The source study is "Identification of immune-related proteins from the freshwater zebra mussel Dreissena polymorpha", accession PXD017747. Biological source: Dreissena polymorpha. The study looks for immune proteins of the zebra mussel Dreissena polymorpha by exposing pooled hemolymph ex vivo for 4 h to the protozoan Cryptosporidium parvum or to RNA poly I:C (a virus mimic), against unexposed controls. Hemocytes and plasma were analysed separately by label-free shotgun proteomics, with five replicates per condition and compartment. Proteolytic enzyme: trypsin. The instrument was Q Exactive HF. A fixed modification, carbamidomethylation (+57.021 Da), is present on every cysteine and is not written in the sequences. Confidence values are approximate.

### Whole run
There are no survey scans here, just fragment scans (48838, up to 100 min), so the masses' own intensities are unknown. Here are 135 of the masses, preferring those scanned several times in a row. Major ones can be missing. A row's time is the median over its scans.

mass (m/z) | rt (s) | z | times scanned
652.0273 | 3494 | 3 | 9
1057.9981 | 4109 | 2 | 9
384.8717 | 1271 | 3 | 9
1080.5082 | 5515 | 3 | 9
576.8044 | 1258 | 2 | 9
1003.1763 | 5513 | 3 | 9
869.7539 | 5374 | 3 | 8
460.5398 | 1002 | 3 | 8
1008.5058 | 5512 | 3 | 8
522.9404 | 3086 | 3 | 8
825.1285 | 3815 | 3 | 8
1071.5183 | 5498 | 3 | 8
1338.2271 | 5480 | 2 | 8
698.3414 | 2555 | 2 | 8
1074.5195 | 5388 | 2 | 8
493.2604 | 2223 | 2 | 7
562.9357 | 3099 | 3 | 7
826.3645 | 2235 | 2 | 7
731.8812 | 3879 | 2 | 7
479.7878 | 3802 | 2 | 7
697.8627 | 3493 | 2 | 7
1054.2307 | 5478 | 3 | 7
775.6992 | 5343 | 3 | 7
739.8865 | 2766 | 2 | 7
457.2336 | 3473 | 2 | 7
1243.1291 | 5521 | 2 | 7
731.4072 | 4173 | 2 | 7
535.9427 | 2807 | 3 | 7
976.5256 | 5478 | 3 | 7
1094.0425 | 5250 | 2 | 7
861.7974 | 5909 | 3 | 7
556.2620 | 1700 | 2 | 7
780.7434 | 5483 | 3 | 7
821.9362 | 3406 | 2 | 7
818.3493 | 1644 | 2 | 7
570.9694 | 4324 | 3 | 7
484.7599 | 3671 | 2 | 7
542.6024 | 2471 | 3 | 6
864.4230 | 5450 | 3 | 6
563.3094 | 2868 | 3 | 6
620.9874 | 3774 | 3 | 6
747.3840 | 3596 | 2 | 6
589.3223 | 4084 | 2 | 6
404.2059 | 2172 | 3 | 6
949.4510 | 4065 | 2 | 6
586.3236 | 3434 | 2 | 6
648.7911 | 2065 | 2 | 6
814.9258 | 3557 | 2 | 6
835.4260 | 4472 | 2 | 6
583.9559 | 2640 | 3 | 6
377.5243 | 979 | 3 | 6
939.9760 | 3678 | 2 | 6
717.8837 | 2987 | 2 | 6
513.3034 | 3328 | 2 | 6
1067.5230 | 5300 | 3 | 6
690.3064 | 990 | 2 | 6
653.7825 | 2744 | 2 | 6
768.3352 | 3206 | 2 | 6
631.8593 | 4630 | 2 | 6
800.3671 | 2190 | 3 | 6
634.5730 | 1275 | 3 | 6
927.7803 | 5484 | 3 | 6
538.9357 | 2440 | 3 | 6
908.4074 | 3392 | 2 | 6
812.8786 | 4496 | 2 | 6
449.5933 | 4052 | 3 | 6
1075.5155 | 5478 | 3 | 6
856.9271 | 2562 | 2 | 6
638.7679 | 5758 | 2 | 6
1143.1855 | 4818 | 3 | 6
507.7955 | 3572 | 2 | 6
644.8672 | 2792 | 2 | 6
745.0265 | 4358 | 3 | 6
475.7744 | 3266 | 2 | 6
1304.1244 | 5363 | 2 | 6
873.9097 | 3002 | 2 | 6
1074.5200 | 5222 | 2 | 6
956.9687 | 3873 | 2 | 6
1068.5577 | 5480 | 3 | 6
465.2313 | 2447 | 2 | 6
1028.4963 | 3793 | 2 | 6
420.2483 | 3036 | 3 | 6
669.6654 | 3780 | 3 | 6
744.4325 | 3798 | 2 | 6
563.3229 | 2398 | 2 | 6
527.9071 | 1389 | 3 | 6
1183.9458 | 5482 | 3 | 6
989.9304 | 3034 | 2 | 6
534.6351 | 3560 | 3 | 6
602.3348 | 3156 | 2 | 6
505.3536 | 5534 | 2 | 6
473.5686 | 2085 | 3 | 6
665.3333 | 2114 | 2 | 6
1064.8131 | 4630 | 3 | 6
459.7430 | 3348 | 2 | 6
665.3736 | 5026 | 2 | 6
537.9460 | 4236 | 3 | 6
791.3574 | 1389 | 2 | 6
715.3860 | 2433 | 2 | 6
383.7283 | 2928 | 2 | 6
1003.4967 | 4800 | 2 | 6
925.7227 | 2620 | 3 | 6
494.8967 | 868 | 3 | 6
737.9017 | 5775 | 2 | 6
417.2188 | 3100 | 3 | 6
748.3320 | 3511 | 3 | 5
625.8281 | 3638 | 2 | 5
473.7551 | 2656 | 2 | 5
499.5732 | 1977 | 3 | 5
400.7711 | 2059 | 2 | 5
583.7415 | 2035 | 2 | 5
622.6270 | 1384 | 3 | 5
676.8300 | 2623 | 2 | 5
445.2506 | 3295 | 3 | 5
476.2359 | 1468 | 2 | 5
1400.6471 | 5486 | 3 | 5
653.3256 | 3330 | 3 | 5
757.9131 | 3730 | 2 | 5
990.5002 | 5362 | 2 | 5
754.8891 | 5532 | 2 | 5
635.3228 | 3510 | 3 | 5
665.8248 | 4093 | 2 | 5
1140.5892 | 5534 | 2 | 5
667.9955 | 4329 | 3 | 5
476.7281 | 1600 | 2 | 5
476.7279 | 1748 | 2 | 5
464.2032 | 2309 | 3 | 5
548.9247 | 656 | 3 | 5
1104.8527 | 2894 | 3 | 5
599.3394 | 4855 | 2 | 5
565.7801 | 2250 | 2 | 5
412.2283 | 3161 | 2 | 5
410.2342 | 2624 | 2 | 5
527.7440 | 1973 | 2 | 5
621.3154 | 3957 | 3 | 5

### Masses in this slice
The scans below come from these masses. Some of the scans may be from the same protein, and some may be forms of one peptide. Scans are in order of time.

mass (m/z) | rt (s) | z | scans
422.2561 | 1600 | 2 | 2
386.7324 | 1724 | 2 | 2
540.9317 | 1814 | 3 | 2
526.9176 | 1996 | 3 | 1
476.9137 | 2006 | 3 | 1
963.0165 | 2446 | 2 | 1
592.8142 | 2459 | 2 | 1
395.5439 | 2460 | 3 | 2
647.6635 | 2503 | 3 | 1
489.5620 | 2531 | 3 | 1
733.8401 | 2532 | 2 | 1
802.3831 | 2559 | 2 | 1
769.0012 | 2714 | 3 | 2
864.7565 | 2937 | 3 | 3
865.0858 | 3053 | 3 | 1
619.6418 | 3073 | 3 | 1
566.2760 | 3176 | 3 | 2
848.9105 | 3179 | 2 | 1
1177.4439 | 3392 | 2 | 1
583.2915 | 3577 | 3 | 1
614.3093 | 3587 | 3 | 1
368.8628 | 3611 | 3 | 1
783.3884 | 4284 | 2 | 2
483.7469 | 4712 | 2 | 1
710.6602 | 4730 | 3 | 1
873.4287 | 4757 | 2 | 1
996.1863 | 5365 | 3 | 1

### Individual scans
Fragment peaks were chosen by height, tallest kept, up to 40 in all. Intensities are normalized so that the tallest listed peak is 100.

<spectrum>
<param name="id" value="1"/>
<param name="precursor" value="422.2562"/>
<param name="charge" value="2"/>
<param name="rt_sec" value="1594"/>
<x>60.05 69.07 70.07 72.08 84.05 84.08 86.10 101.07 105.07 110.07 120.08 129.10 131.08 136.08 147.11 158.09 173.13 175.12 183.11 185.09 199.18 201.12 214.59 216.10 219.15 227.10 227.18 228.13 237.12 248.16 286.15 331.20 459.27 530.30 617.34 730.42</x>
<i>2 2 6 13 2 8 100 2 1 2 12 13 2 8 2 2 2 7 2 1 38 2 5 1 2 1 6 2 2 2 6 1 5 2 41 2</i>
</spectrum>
Sequence: IISAGVQR 98%
Protein: ATP-dependent 6-phosphofructokinase (DPMN_022614, A0A9D4NMT4)
Fragment ions: {"imm(L/I)": 86.10, "y6": 617.34, "a2": 199.18, "imm(V)": 72.08, "y1": 175.12, "y2-NH3": 286.15, "b2": 227.18, "y4": 459.27, "imm(S)": 60.05, "y7": 730.42, "y5": 530.30, "internal IS-H2O": 183.11, "internal IS": 201.12, "internal VQ": 228.13, "imm(Q)": 101.07, "imm(Q-NH3)": 84.05, "y1-NH3": 158.09, "internal IS-CO": 173.13, "internal SAG": 216.10}

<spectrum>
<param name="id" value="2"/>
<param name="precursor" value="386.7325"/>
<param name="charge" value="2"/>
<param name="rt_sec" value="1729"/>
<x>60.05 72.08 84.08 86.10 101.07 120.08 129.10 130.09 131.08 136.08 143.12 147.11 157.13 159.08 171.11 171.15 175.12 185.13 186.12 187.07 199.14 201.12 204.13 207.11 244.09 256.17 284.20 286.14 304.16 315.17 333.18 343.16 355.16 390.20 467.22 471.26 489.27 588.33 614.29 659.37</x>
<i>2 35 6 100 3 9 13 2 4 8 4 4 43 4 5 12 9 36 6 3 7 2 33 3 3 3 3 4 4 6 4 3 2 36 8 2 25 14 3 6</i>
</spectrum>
Sequence: LAVVGEGK 99%
Protein: Actin-interacting protein 1 (DPMN_067176, A0A9D4BL51)
Fragment ions: {"imm(L/I)": 86.10, "a2": 157.13, "b2": 185.13, "y4": 390.20, "imm(V)": 72.08, "y2": 204.13, "y5": 489.27, "y6": 588.33, "y1-H2O": 129.10, "internal VV-CO": 171.15, "internal VV": 199.14, "y7": 659.37, "y2-H2O": 186.12, "imm(K-NH3)": 84.08, "y3-H2O": 315.17, "internal AV": 171.11, "y1": 147.11, "internal AV-CO": 143.12, "y3": 333.18, "internal VGE": 286.14, "internal GE-CO": 159.08, "internal VGEG": 343.16, "b3": 284.20, "internal GE": 187.07, "internal GEG": 244.09, "internal VVG": 256.17, "y1-NH3": 130.09, "y5-H2O": 471.26}

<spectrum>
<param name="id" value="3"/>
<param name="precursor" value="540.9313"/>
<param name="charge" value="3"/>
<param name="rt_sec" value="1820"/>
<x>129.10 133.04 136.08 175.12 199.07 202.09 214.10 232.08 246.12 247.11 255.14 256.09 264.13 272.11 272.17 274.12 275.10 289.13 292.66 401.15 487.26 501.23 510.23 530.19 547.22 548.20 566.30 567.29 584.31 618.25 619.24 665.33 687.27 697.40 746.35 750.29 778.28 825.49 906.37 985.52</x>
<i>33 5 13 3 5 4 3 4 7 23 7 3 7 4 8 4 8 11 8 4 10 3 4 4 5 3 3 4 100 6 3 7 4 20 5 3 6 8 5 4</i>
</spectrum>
Sequence: QYGSEACKLPSQPR 99%
Protein: Actin-interacting protein 1 (DPMN_067176, A0A9D4BL51)
Fragment ions: {"y5": 584.31, "y6": 697.40, "imm(Y)": 136.08, "internal CK": 289.13, "y4": 487.26, "b2-NH3": 275.10, "y2": 272.17, "y5++": 292.66, "y7": 825.49, "a2": 264.13, "y12++": 665.33, "y2-NH3": 255.14, "b6-H2O": 618.25, "b7-H2O": 778.28, "b8-H2O": 906.37, "b5-H2O": 547.22, "imm(C(cam))": 133.04, "b9-H2O++": 510.23, "y8": 985.52, "y5-NH3": 567.29, "internal AC": 232.08, "b2-H2O": 274.12, "y5-H2O": 566.30, "y1": 175.12}

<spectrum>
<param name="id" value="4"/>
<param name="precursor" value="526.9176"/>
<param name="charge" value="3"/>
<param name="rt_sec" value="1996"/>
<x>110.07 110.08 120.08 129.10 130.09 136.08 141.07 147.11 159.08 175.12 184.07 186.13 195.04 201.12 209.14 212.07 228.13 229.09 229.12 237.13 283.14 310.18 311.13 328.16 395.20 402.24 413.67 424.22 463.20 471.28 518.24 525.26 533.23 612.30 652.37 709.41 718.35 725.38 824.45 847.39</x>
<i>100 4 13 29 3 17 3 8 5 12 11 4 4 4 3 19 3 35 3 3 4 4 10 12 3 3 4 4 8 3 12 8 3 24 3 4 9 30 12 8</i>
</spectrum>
Sequence: unidentified

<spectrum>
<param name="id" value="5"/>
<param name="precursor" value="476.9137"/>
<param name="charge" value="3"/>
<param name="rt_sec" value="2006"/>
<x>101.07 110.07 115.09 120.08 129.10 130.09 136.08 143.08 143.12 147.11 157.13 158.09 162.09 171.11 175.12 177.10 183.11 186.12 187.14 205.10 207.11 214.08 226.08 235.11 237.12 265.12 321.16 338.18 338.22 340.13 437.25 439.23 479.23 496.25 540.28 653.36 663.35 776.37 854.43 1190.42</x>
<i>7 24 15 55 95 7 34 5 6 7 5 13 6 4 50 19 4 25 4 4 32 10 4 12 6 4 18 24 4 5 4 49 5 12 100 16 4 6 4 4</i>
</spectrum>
Sequence: GKSFQNNLTTYR 99%
Protein: ATP-dependent 6-phosphofructokinase (DPMN_022614, A0A9D4NMT4)
Fragment ions: {"y4": 540.28, "imm(F)": 120.08, "y1": 175.12, "y3": 439.23, "imm(Y)": 136.08, "internal SF-CO": 207.11, "b2": 186.12, "y2": 338.18, "y2-NH3": 321.16, "y5": 653.36, "y1-NH3": 158.09, "y8-H2O++": 496.25, "internal SF": 235.11, "imm(Q)": 101.07, "internal TY-CO": 237.12, "b7": 776.37, "internal TY": 265.12}

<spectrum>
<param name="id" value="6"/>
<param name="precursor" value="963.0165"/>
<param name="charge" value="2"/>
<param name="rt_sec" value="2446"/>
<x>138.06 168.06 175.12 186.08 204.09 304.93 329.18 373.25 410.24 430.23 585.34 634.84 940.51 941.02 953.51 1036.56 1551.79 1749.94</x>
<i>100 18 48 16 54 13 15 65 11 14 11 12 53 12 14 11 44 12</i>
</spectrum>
Sequence: no peptide assigned

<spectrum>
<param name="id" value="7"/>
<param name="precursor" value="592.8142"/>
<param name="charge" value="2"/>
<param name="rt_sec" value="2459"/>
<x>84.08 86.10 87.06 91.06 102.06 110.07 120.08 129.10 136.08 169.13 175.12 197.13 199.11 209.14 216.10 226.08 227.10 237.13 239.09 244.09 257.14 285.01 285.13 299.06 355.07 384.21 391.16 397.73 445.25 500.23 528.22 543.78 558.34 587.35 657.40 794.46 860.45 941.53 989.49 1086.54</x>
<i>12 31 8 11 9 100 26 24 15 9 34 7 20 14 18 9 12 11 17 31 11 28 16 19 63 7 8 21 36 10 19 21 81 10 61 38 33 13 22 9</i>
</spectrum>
Sequence: NEFHVLGGGVR 99%
Protein: Actin-interacting protein 1 (DPMN_067176, A0A9D4BL51)
Fragment ions: {"imm(H)": 110.07, "y6": 558.34, "y7": 657.40, "y8": 794.46, "y5": 445.25, "y1": 175.12, "imm(L/I)": 86.10, "b2": 244.09, "imm(F)": 120.08, "y8++": 397.73, "b4": 528.22, "a2": 216.10, "internal FH": 285.13, "internal HV-CO": 209.14, "y9": 941.53, "internal HV": 237.13, "internal FH-CO": 257.14, "a4": 500.23, "imm(E)": 102.06, "b2-H2O": 226.08, "b3": 391.16, "a1": 87.06, "internal FHV": 384.21}

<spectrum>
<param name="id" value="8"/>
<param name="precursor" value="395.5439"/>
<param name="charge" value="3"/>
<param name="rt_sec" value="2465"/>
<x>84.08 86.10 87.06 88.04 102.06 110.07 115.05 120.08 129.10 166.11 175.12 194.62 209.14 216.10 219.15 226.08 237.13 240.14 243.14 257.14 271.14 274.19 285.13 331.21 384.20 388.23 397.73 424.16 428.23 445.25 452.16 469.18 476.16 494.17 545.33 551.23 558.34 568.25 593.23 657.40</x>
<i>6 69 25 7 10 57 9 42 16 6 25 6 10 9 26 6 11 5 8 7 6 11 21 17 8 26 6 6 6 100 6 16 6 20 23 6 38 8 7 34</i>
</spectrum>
The same neutral mass as scan 7, in a different charge state and at about the same time. The peaks in common include that scan's y1, y5, y6, y7 and y8++.
Sequence: NEFHVLGGGVR 99%
Protein: Actin-interacting protein 1 (DPMN_067176, A0A9D4BL51)
Fragment ions: {"y5": 445.25, "imm(L/I)": 86.10, "imm(H)": 110.07, "imm(F)": 120.08, "y6": 558.34, "y7": 657.40, "y4": 388.23, "y1": 175.12, "a1": 87.06, "internal FH": 285.13, "y3": 331.21, "internal HV": 237.13, "y2": 274.19, "internal HV-CO": 209.14, "imm(E)": 102.06, "a2": 216.10, "internal GG": 115.05, "internal FHV": 384.20, "internal FH-CO": 257.14, "y8++": 397.73, "y5-NH3": 428.23, "y4++": 194.62, "internal GGGV": 271.14, "y3++": 166.11, "b2-H2O": 226.08}

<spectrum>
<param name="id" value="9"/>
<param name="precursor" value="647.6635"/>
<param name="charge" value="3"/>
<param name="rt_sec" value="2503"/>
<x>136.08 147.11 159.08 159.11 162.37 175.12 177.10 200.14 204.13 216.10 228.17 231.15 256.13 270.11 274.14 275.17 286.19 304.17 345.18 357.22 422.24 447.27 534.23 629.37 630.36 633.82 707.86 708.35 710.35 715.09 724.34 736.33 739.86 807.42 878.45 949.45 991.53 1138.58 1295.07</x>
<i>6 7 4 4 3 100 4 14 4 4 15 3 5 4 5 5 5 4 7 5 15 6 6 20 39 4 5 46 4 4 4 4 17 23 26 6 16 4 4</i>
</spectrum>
Sequence: VKFSPDGAM(+15.99)LAVCTGSKR via the M+1 peak 99%
Protein: Actin-interacting protein 1 (DPMN_067176, A0A9D4BL51)
Fragment ions: {"y1": 175.12, "y6": 708.35, "y8": 878.45, "y7": 807.42, "y14++": 739.86, "y9": 991.53, "b2": 228.17, "b9": 949.45, "y4": 447.27, "y2-NH3": 286.19, "y10": 1138.58, "internal TG": 159.08, "y12++": 633.82, "internal PDG": 270.11}

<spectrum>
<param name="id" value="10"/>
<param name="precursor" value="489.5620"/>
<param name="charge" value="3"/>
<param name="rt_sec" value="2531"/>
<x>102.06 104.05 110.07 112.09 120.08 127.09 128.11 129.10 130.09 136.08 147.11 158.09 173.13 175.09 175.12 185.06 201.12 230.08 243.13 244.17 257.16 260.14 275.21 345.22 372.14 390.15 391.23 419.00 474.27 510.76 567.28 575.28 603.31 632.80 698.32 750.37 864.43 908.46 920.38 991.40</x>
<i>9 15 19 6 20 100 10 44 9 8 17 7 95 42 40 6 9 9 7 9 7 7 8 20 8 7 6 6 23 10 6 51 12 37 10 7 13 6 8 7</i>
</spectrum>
Sequence: AMDERNFEEAVR 99%
Protein: ATP-dependent 6-phosphofructokinase (DPMN_022614, A0A9D4NMT4)
Fragment ions: {"y9++": 575.28, "a2": 175.09, "y1": 175.12, "y10++": 632.80, "y4": 474.27, "imm(F)": 120.08, "y3": 345.22, "imm(M)": 104.05, "y7": 864.43, "y5": 603.31, "y8++": 510.76, "y11++": 698.32, "imm(E)": 102.06, "y2-NH3": 257.16, "y6": 750.37, "y1-NH3": 158.09, "imm(R-NH3)": 112.09}

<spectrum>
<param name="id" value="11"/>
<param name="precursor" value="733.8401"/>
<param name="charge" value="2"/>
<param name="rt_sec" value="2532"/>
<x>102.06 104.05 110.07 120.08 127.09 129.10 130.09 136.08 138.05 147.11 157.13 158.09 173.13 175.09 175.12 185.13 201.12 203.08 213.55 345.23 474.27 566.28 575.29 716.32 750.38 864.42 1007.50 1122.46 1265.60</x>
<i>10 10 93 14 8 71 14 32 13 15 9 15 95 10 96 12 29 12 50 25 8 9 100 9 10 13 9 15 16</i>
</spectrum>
The same neutral mass as scan 10, in a different charge state and at about the same time. Recurring here: that scan's y1, y3, y4, y6, y7 and y9++.
Sequence: AMDERNFEEAVR 99%
Protein: ATP-dependent 6-phosphofructokinase (DPMN_022614, A0A9D4NMT4)
Fragment ions: {"y9++": 575.29, "y1": 175.12, "y3": 345.23, "y1-NH3": 158.09, "b9": 1122.46, "imm(F)": 120.08, "y7": 864.42, "b2": 203.08, "y6": 750.38, "a2": 175.09, "imm(M)": 104.05, "imm(E)": 102.06, "y9-H2O++": 566.28, "y4": 474.27}

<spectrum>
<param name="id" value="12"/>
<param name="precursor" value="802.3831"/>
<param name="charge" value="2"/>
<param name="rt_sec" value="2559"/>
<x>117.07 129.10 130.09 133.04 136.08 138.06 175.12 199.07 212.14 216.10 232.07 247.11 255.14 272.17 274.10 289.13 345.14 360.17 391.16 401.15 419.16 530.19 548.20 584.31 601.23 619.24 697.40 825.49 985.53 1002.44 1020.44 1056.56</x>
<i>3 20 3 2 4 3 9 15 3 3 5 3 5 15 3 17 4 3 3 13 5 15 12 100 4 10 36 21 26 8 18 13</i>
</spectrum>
Against scan 3, the neutral mass is about 17.02 Da lighter. The peaks in common include scan 3's y1, y2, y5, y6, y7 and y8.
Sequence: (-17.03)-QYGSEACKLPSQPR 99%
Protein: Actin-interacting protein 1 (DPMN_067176, A0A9D4BL51)
Fragment ions: {"y5": 584.31, "y6": 697.40, "y8": 985.53, "y7": 825.49, "b9": 1020.44, "internal CK": 289.13, "y2": 272.17, "b5-H2O": 530.19, "b4-H2O": 401.15, "y9": 1056.56, "b5": 548.20, "b6": 619.24, "y1": 175.12, "b9-H2O": 1002.44, "b4": 419.16, "y2-NH3": 255.14, "internal AC": 232.07, "b6-H2O": 601.23, "imm(Y)": 136.08, "internal GSEA": 345.14, "a2": 247.11, "a4": 391.16, "internal SQ": 216.10, "internal GSE": 274.10, "imm(C(cam))": 133.04}

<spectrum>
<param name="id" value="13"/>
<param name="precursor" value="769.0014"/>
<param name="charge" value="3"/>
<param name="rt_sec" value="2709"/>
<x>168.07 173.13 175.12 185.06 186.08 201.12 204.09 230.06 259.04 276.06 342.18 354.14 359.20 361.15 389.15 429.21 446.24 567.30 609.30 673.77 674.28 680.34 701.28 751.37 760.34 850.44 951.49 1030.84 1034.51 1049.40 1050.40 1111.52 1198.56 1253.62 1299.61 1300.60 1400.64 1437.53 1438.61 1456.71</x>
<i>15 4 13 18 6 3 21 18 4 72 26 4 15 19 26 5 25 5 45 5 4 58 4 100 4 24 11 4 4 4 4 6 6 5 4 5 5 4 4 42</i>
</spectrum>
Sequence: CDIYSEHTTSCTVAAYSPSR 99%
Protein: Actin-interacting protein 1 (DPMN_067176, A0A9D4BL51)
Fragment ions: {"y7": 751.37, "b2": 276.06, "y6": 680.34, "y5": 609.30, "b3": 389.15, "y3-NH3": 342.18, "y4": 446.24, "y8": 850.44, "a3": 361.15, "y3": 359.20, "y1": 175.12, "y9": 951.49, "y11": 1198.56, "y10": 1111.52, "y13": 1400.64, "y4-NH3": 429.21, "internal TV-CO": 173.13, "b12-H2O": 1437.53, "y12": 1299.61, "internal SEH": 354.14, "internal TV": 201.12}

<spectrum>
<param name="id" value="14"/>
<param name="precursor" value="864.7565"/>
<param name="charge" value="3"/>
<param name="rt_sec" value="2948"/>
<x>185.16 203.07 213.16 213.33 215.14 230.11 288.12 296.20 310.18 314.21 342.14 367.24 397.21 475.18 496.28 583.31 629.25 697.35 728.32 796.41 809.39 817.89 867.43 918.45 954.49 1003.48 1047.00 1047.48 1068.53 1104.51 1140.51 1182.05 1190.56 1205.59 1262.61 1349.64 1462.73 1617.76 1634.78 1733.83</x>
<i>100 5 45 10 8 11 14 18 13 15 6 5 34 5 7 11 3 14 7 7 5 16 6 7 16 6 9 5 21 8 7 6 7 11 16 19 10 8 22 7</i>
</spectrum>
Sequence: VITADSGNTVGDLSGHNGTVNSVSYK 99%
Protein: Actin-interacting protein 1 (DPMN_067176, A0A9D4BL51)
Fragment ions: {"a2": 185.16, "b2": 213.16, "y3": 397.21, "y16": 1634.78, "y10": 1068.53, "y13": 1349.64, "b3-H2O": 296.20, "y9": 954.49, "y12": 1262.61, "y16++": 817.89, "b3": 314.21, "internal TAD": 288.12, "y6": 697.35, "y2": 310.18, "y5": 583.31, "y11": 1205.59, "y14": 1462.73, "y21++": 1047.00, "y22++": 1104.51, "y16-NH3": 1617.76, "internal IT": 215.14, "y7": 796.41, "y24++": 1190.56, "y4": 496.28, "y17": 1733.83, "y17++": 867.43, "y20++": 1003.48, "y24-NH3++": 1182.05, "b4-H2O": 367.24, "internal DS": 203.07}

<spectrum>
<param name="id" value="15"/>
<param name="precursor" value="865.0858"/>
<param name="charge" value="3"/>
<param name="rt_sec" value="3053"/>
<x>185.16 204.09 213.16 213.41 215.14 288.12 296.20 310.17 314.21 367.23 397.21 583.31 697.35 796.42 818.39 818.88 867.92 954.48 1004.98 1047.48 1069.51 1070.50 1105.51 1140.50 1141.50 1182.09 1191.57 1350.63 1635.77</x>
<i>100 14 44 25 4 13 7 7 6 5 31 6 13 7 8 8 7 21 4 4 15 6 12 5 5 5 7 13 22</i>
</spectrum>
Relative to scan 14, this peptide measures about 0.99 Da heavier. Shared peaks include scan 14's b2, b3, y2, y3, y5, y6, y7 and y9. Moved by the same mass, divided by the ion's charge: that scan's y10 to 1069.51, y13 to 1350.63, y16 to 1635.77, y16++ to 818.39, y17++ to 867.92.
Sequence: VITADSGNTVGDLSGHN(+0.98)GTVNSVSYK 99%
Protein: Actin-interacting protein 1 (DPMN_067176, A0A9D4BL51)
Fragment ions: {"a2": 185.16, "b2": 213.16, "y3": 397.21, "y16": 1635.77, "y9": 954.48, "y10": 1069.51, "y6": 697.35, "y13": 1350.63, "internal TAD": 288.12, "y16++": 818.39, "y17++": 867.92, "b3-H2O": 296.20, "y7": 796.42, "y2": 310.17, "b3": 314.21, "y5": 583.31, "b4-H2O": 367.23, "y23++": 1140.50, "y21++": 1047.48, "internal IT": 215.14}

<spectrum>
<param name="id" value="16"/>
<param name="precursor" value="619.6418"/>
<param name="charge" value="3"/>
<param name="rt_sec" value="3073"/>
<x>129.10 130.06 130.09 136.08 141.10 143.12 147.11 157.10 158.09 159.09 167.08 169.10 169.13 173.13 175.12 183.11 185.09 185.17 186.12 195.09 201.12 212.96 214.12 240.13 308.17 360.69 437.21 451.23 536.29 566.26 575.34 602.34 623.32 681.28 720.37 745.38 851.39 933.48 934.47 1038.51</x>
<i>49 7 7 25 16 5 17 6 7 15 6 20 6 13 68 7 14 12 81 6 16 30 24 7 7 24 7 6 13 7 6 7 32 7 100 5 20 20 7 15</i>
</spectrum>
Sequence: NVLGHM(+15.99)QQGGVPSVFDR 90%
Protein: ATP-dependent 6-phosphofructokinase (DPMN_022614, A0A9D4NMT4)
Fragment ions: {"y6": 720.37, "a2": 186.12, "y1": 175.12, "internal GV-CO": 129.10, "y5": 623.32, "y6++": 360.69, "b2": 214.12, "y9": 933.48, "internal PS": 185.09, "y4": 536.29, "internal LGH": 308.17, "y3": 437.21, "y1-NH3": 158.09, "internal GV": 157.10, "internal PS-H2O": 167.08, "internal GH": 195.09}

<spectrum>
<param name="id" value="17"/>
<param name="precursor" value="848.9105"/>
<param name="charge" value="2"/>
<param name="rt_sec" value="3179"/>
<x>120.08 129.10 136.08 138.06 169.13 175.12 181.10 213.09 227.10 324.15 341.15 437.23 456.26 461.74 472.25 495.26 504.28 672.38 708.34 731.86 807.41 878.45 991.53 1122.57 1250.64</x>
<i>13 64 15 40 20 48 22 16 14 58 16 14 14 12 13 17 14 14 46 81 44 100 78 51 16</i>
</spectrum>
Sequence: FSPDGAMLAVCTGSKR 99%
Protein: Actin-interacting protein 1 (DPMN_067176, A0A9D4BL51)
Fragment ions: {"y8": 878.45, "y14++": 731.86, "y9": 991.53, "y10": 1122.57, "y1": 175.12, "y6": 708.34, "y7": 807.41, "y12": 1250.64, "internal PD": 213.09, "internal PDGA": 341.15, "imm(F)": 120.08}

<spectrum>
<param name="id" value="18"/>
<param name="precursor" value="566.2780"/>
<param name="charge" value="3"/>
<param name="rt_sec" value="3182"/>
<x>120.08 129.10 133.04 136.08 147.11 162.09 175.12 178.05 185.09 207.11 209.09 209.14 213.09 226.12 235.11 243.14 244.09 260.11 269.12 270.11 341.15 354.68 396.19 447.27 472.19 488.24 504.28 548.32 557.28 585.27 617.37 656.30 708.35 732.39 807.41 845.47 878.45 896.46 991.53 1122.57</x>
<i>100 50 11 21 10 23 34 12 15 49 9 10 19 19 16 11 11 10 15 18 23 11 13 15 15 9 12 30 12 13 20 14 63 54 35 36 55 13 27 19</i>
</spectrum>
Same neutral mass as scan 17, at another charge and at about the same time. Recurring here: that scan's y1, y6, y7, y8, y9 and y10.
Sequence: FSPDGAMLAVCTGSKR 99%
Protein: Actin-interacting protein 1 (DPMN_067176, A0A9D4BL51)
Fragment ions: {"imm(F)": 120.08, "y6": 708.35, "y8": 878.45, "a2": 207.11, "y7": 807.41, "y1": 175.12, "y5": 548.32, "y9": 991.53, "internal PDGA": 341.15, "internal PD": 213.09, "y10": 1122.57, "internal PDG": 270.11, "b2": 235.11, "internal PDGAM": 472.19, "internal SP": 185.09, "y4": 447.27, "internal PDGAML": 585.27, "y6++": 354.68, "internal DGA": 244.09, "imm(C(cam))": 133.04, "internal VC": 260.11, "y14+++": 488.24}

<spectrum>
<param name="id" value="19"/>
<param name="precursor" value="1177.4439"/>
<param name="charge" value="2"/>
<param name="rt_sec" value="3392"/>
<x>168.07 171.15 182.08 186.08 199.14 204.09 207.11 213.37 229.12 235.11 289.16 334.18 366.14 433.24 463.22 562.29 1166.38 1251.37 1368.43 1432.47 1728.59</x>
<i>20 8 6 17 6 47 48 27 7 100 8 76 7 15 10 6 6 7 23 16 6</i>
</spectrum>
Sequence: AYVVESCISDM(+15.99)HDM(+15.99)EEEDY 90%
Protein: ATP-dependent 6-phosphofructokinase (DPMN_022614, A0A9D4NMT4)
Fragment ions: {"b2": 235.11, "b3": 334.18, "a2": 207.11, "b4": 433.24, "internal VV-CO": 171.15, "internal VE": 229.12, "y1": 182.08, "b5": 562.29, "internal VV": 199.14}

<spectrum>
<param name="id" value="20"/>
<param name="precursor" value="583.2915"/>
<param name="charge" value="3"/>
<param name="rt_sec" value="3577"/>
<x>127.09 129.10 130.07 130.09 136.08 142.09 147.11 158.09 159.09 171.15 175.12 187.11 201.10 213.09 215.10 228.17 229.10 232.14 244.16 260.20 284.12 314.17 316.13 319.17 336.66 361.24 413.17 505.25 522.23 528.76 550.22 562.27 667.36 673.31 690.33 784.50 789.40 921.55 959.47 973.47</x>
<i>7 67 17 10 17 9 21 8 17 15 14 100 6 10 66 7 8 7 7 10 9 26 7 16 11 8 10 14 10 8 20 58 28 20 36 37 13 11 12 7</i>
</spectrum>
Sequence: VKPMSWTEVQGWSGR 99%
Protein: ATP-dependent 6-phosphofructokinase (DPMN_022614, A0A9D4NMT4)
Fragment ions: {"y5": 562.27, "y6": 690.33, "y6-NH3": 673.31, "imm(W)": 159.09, "y3": 319.17, "y4": 505.25, "y1": 175.12, "y7": 789.40, "b8": 959.47, "y6-H2O++": 336.66, "y1-NH3": 158.09, "b2": 228.17, "internal PMS": 316.13, "y2": 232.14}

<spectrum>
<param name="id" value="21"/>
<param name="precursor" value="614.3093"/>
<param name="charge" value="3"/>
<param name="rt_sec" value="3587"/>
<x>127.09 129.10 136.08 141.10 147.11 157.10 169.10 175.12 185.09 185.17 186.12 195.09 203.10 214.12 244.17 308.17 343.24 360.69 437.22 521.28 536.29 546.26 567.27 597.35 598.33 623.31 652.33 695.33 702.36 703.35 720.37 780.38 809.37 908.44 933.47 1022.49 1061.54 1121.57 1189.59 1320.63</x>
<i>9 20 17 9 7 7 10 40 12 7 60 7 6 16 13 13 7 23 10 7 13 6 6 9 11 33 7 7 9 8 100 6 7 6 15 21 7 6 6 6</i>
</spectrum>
Relative to scan 16, the neutral mass is about 16.00 Da lighter. The peaks in common include scan 16's b2, y1, y3, y4, y5, y6, y6++ and y9.
Sequence: NVLGHMQQGGVPSVFDR 99%
Protein: ATP-dependent 6-phosphofructokinase (DPMN_022614, A0A9D4NMT4)
Fragment ions: {"y6": 720.37, "a2": 186.12, "y1": 175.12, "y5": 623.31, "y6++": 360.69, "b10": 1022.49, "internal GV-CO": 129.10, "b2": 214.12, "y9": 933.47, "y4": 536.29, "internal LGH": 308.17, "internal PS": 185.09, "y3": 437.22, "y6-H2O": 702.36, "y6-NH3": 703.35, "b6": 652.33, "internal GH": 195.09, "b5": 521.28, "y10": 1061.54, "internal GV": 157.10, "b7": 780.38, "y11": 1189.59, "y12": 1320.63, "b8": 908.44, "b11": 1121.57, "internal PSVFD": 546.26}

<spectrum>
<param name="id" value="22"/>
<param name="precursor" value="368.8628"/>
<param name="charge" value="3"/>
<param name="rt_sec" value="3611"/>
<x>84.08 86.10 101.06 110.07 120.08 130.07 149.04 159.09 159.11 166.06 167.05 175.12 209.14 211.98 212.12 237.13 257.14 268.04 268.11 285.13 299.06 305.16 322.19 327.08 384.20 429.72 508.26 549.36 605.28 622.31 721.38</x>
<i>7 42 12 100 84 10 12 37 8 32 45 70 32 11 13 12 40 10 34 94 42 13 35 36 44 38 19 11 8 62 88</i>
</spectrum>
Sequence: VFHVNWFR 99%
Protein: phosphoenolpyruvate carboxykinase (GTP) (DPMN_174515, A0A9D4E797)
Fragment ions: {"imm(H)": 110.07, "internal FH": 285.13, "y5": 721.38, "imm(F)": 120.08, "y1": 175.12, "y4": 622.31, "b3": 384.20, "internal FH-CO": 257.14, "y6++": 429.72, "imm(W)": 159.09, "y2": 322.19, "internal HV-CO": 209.14, "y3": 508.26, "y2-NH3": 305.16, "internal HV": 237.13, "y4-NH3": 605.28}

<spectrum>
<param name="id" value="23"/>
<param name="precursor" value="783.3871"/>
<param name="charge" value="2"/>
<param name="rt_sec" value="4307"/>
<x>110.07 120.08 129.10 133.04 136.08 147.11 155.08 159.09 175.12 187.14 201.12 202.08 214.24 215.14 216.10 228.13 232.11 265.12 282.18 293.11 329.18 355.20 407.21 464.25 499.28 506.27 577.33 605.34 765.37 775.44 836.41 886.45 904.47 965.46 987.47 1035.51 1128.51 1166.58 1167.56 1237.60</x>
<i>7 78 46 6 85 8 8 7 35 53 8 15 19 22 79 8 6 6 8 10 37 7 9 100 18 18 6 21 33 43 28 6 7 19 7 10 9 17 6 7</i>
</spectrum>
Sequence: TNLAMMEPTLPGYK 99%
Protein: phosphoenolpyruvate carboxykinase (GTP) (DPMN_174515, A0A9D4E797)
Fragment ions: {"y4": 464.25, "imm(Y)": 136.08, "b2": 216.10, "internal TL-CO": 187.14, "y1-H2O": 129.10, "y7": 775.44, "b3": 329.18, "internal TL": 215.14, "y10": 1166.58, "y9": 1035.51, "y1": 147.11, "internal NL": 228.13, "internal PG": 155.08, "y11": 1237.60, "y8": 904.47, "y5": 577.33}

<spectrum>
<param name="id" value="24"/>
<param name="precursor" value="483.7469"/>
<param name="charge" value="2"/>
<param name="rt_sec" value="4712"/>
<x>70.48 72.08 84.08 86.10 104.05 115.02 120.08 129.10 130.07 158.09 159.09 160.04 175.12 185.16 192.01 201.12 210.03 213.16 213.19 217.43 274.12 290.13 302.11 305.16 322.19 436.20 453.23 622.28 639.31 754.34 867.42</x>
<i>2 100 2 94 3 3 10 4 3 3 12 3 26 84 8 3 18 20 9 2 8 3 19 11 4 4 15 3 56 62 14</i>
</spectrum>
Sequence: VLDWMFR 99%
Protein: phosphoenolpyruvate carboxykinase (GTP) (DPMN_174515, A0A9D4E797)
Fragment ions: {"imm(V)": 72.08, "imm(L/I)": 86.10, "a2": 185.16, "y5": 754.34, "y4": 639.31, "y1": 175.12, "b2": 213.16, "internal DW": 302.11, "y3": 453.23, "y6": 867.42, "imm(W)": 159.09, "y2-NH3": 305.16, "imm(F)": 120.08, "internal DW-CO": 274.12, "y2": 322.19, "y3-NH3": 436.20, "y1-NH3": 158.09, "y4-NH3": 622.28, "imm(M)": 104.05}

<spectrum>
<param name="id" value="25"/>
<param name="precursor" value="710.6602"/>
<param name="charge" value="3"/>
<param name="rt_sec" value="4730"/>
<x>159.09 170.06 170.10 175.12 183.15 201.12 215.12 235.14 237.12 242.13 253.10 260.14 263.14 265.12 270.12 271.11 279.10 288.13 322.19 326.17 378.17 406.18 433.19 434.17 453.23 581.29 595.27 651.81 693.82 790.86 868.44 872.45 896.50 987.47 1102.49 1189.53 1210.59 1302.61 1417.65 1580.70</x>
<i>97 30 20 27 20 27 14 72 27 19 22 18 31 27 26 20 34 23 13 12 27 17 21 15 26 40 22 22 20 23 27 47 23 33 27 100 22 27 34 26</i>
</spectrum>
Sequence: WTYVYDISDDYKQMFR 99%
Protein: Actin-interacting protein 1 (DPMN_067176, A0A9D4BL51)
Fragment ions: {"y9": 1189.53, "imm(W)": 159.09, "internal YV-CO": 235.14, "y6": 872.45, "y4": 581.29, "y11": 1417.65, "internal YD": 279.10, "y7": 987.47, "internal YV": 263.14, "y1": 175.12, "y8": 1102.49, "internal TY-CO": 237.12, "internal IS": 201.12, "y10": 1302.61, "internal TY": 265.12, "internal VYD": 378.17, "y3": 453.23, "b2-H2O": 270.12, "y12": 1580.70, "y12++": 790.86, "b2": 288.13, "y9++": 595.27, "y10++": 651.81, "b3-H2O": 433.19, "a2": 260.14, "y2": 322.19}

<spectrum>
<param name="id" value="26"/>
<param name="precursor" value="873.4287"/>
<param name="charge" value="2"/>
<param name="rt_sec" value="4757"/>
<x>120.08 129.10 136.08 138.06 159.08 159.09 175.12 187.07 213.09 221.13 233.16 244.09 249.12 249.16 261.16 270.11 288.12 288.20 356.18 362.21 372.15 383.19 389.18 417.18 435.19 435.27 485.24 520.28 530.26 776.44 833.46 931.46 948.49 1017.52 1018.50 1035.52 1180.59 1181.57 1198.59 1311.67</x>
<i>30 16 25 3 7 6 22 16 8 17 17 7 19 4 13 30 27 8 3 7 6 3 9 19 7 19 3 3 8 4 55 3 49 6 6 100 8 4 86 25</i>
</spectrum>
Sequence: GETFLYSN(+0.98)GNNIFIR 99%
Protein: Actin-interacting protein 1 (DPMN_067176, A0A9D4BL51)
Fragment ions: {"y9": 1035.52, "y10": 1198.59, "y7": 833.46, "y8": 948.49, "b3-H2O": 270.11, "imm(F)": 120.08, "b3": 288.12, "imm(Y)": 136.08, "y11": 1311.67, "y1": 175.12, "y3": 435.27, "b4-H2O": 417.18, "internal TF": 249.12, "internal FL-CO": 233.16, "internal TF-CO": 221.13, "b2": 187.07, "internal FL": 261.16, "y2": 288.20, "b5-H2O": 530.26, "a2": 159.08, "b4": 435.19, "internal TFL": 362.21, "y9-NH3": 1018.50, "y9-H2O": 1017.52, "y6": 776.44, "y10-NH3": 1181.57, "y8-NH3": 931.46}

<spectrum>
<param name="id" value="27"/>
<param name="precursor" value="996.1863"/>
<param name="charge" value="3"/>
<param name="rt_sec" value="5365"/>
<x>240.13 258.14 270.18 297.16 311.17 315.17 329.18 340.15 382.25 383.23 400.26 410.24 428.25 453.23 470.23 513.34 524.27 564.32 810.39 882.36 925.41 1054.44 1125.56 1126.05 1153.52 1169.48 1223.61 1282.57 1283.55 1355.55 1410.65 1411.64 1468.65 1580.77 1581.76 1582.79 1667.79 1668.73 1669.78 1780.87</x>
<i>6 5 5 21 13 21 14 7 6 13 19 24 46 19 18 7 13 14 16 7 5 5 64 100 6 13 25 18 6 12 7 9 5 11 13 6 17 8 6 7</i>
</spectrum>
Sequence: SAVGLIPVPGSIDLSGLKEEVDMDELFR 99%
Protein: phosphoenolpyruvate carboxykinase (GTP) (DPMN_174515, A0A9D4E797)
Fragment ions: {"y20++": 1125.56, "b5": 428.25, "y22++": 1223.61, "b5-H2O": 410.24, "b4-H2O": 297.16, "b4": 315.17, "a5": 400.26, "internal PGSID": 470.23, "y10": 1282.57, "y14": 1667.79, "y6": 810.39, "y4": 564.32, "y13 iso1": 1581.76, "y13": 1580.77, "y11": 1410.65, "y15": 1780.87, "b3-H2O": 240.13, "y9": 1153.52, "y7": 925.41, "internal VGL": 270.18, "b3": 258.14}

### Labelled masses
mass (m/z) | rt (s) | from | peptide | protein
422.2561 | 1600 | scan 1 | IISAGVQR | ATP-dependent 6-phosphofructokinase (A0A9D4NMT4)
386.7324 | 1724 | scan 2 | LAVVGEGK | Actin-interacting protein 1 (A0A9D4BL51)
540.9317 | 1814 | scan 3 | QYGSEACKLPSQPR | Actin-interacting protein 1 (A0A9D4BL51)
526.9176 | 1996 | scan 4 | unknown | -
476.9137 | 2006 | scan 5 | GKSFQNNLTTYR | ATP-dependent 6-phosphofructokinase (A0A9D4NMT4)
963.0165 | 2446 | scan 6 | unknown | -
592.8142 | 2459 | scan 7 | NEFHVLGGGVR | Actin-interacting protein 1 (A0A9D4BL51)
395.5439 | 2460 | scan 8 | NEFHVLGGGVR | Actin-interacting protein 1 (A0A9D4BL51)
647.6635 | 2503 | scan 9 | VKFSPDGAM(+15.99)LAVCTGSKR via the M+1 peak | Actin-interacting protein 1 (A0A9D4BL51)
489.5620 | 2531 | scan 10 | AMDERNFEEAVR | ATP-dependent 6-phosphofructokinase (A0A9D4NMT4)
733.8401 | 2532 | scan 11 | AMDERNFEEAVR | ATP-dependent 6-phosphofructokinase (A0A9D4NMT4)
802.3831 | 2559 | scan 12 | (-17.03)-QYGSEACKLPSQPR | Actin-interacting protein 1 (A0A9D4BL51)
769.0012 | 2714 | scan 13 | CDIYSEHTTSCTVAAYSPSR | Actin-interacting protein 1 (A0A9D4BL51)
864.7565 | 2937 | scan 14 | VITADSGNTVGDLSGHNGTVNSVSYK | Actin-interacting protein 1 (A0A9D4BL51)
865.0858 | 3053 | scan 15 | VITADSGNTVGDLSGHN(+0.98)GTVNSVSYK | Actin-interacting protein 1 (A0A9D4BL51)
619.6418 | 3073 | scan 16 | NVLGHM(+15.99)QQGGVPSVFDR | ATP-dependent 6-phosphofructokinase (A0A9D4NMT4)
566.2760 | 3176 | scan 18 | FSPDGAMLAVCTGSKR | Actin-interacting protein 1 (A0A9D4BL51)
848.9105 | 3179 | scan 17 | FSPDGAMLAVCTGSKR | Actin-interacting protein 1 (A0A9D4BL51)
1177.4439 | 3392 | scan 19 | AYVVESCISDM(+15.99)HDM(+15.99)EEEDY | ATP-dependent 6-phosphofructokinase (A0A9D4NMT4)
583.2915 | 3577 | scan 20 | VKPMSWTEVQGWSGR | ATP-dependent 6-phosphofructokinase (A0A9D4NMT4)
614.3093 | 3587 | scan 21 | NVLGHMQQGGVPSVFDR | ATP-dependent 6-phosphofructokinase (A0A9D4NMT4)
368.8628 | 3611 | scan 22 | VFHVNWFR | phosphoenolpyruvate carboxykinase (GTP) (A0A9D4E797)
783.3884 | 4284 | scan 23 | TNLAMMEPTLPGYK | phosphoenolpyruvate carboxykinase (GTP) (A0A9D4E797)
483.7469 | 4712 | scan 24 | VLDWMFR | phosphoenolpyruvate carboxykinase (GTP) (A0A9D4E797)
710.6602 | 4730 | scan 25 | WTYVYDISDDYKQMFR | Actin-interacting protein 1 (A0A9D4BL51)
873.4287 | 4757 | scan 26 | GETFLYSN(+0.98)GNNIFIR | Actin-interacting protein 1 (A0A9D4BL51)
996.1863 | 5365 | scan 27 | SAVGLIPVPGSIDLSGLKEEVDMDELFR | phosphoenolpyruvate carboxykinase (GTP) (A0A9D4E797)

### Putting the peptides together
- Scans 1, 5, 10, 11, 16, 19, 20 and 21: 6 peptides of ATP-dependent 6-phosphofructokinase (DPMN_022614, A0A9D4NMT4). These scans cover residues 377-388, 391-402, 481-495, 650-657, 692-708 and 795-813 of its 813 residues.
- Scans 2, 3, 7, 8, 9, 12, 13, 14, 15, 17, 18, 25 and 26: 9 peptides of Actin-interacting protein 1 (DPMN_067176, A0A9D4BL51). These scans cover residues 30-44, 52-71, 97-107, 118-125, 131-156, 398-411 and 492-525 of its 607 residues.
- Scans 22, 23, 24 and 27: 4 peptides of phosphoenolpyruvate carboxykinase (GTP) (DPMN_174515, A0A9D4E797). These scans cover residues 321-334, 542-549, 566-572 and 583-610 of its 654 residues.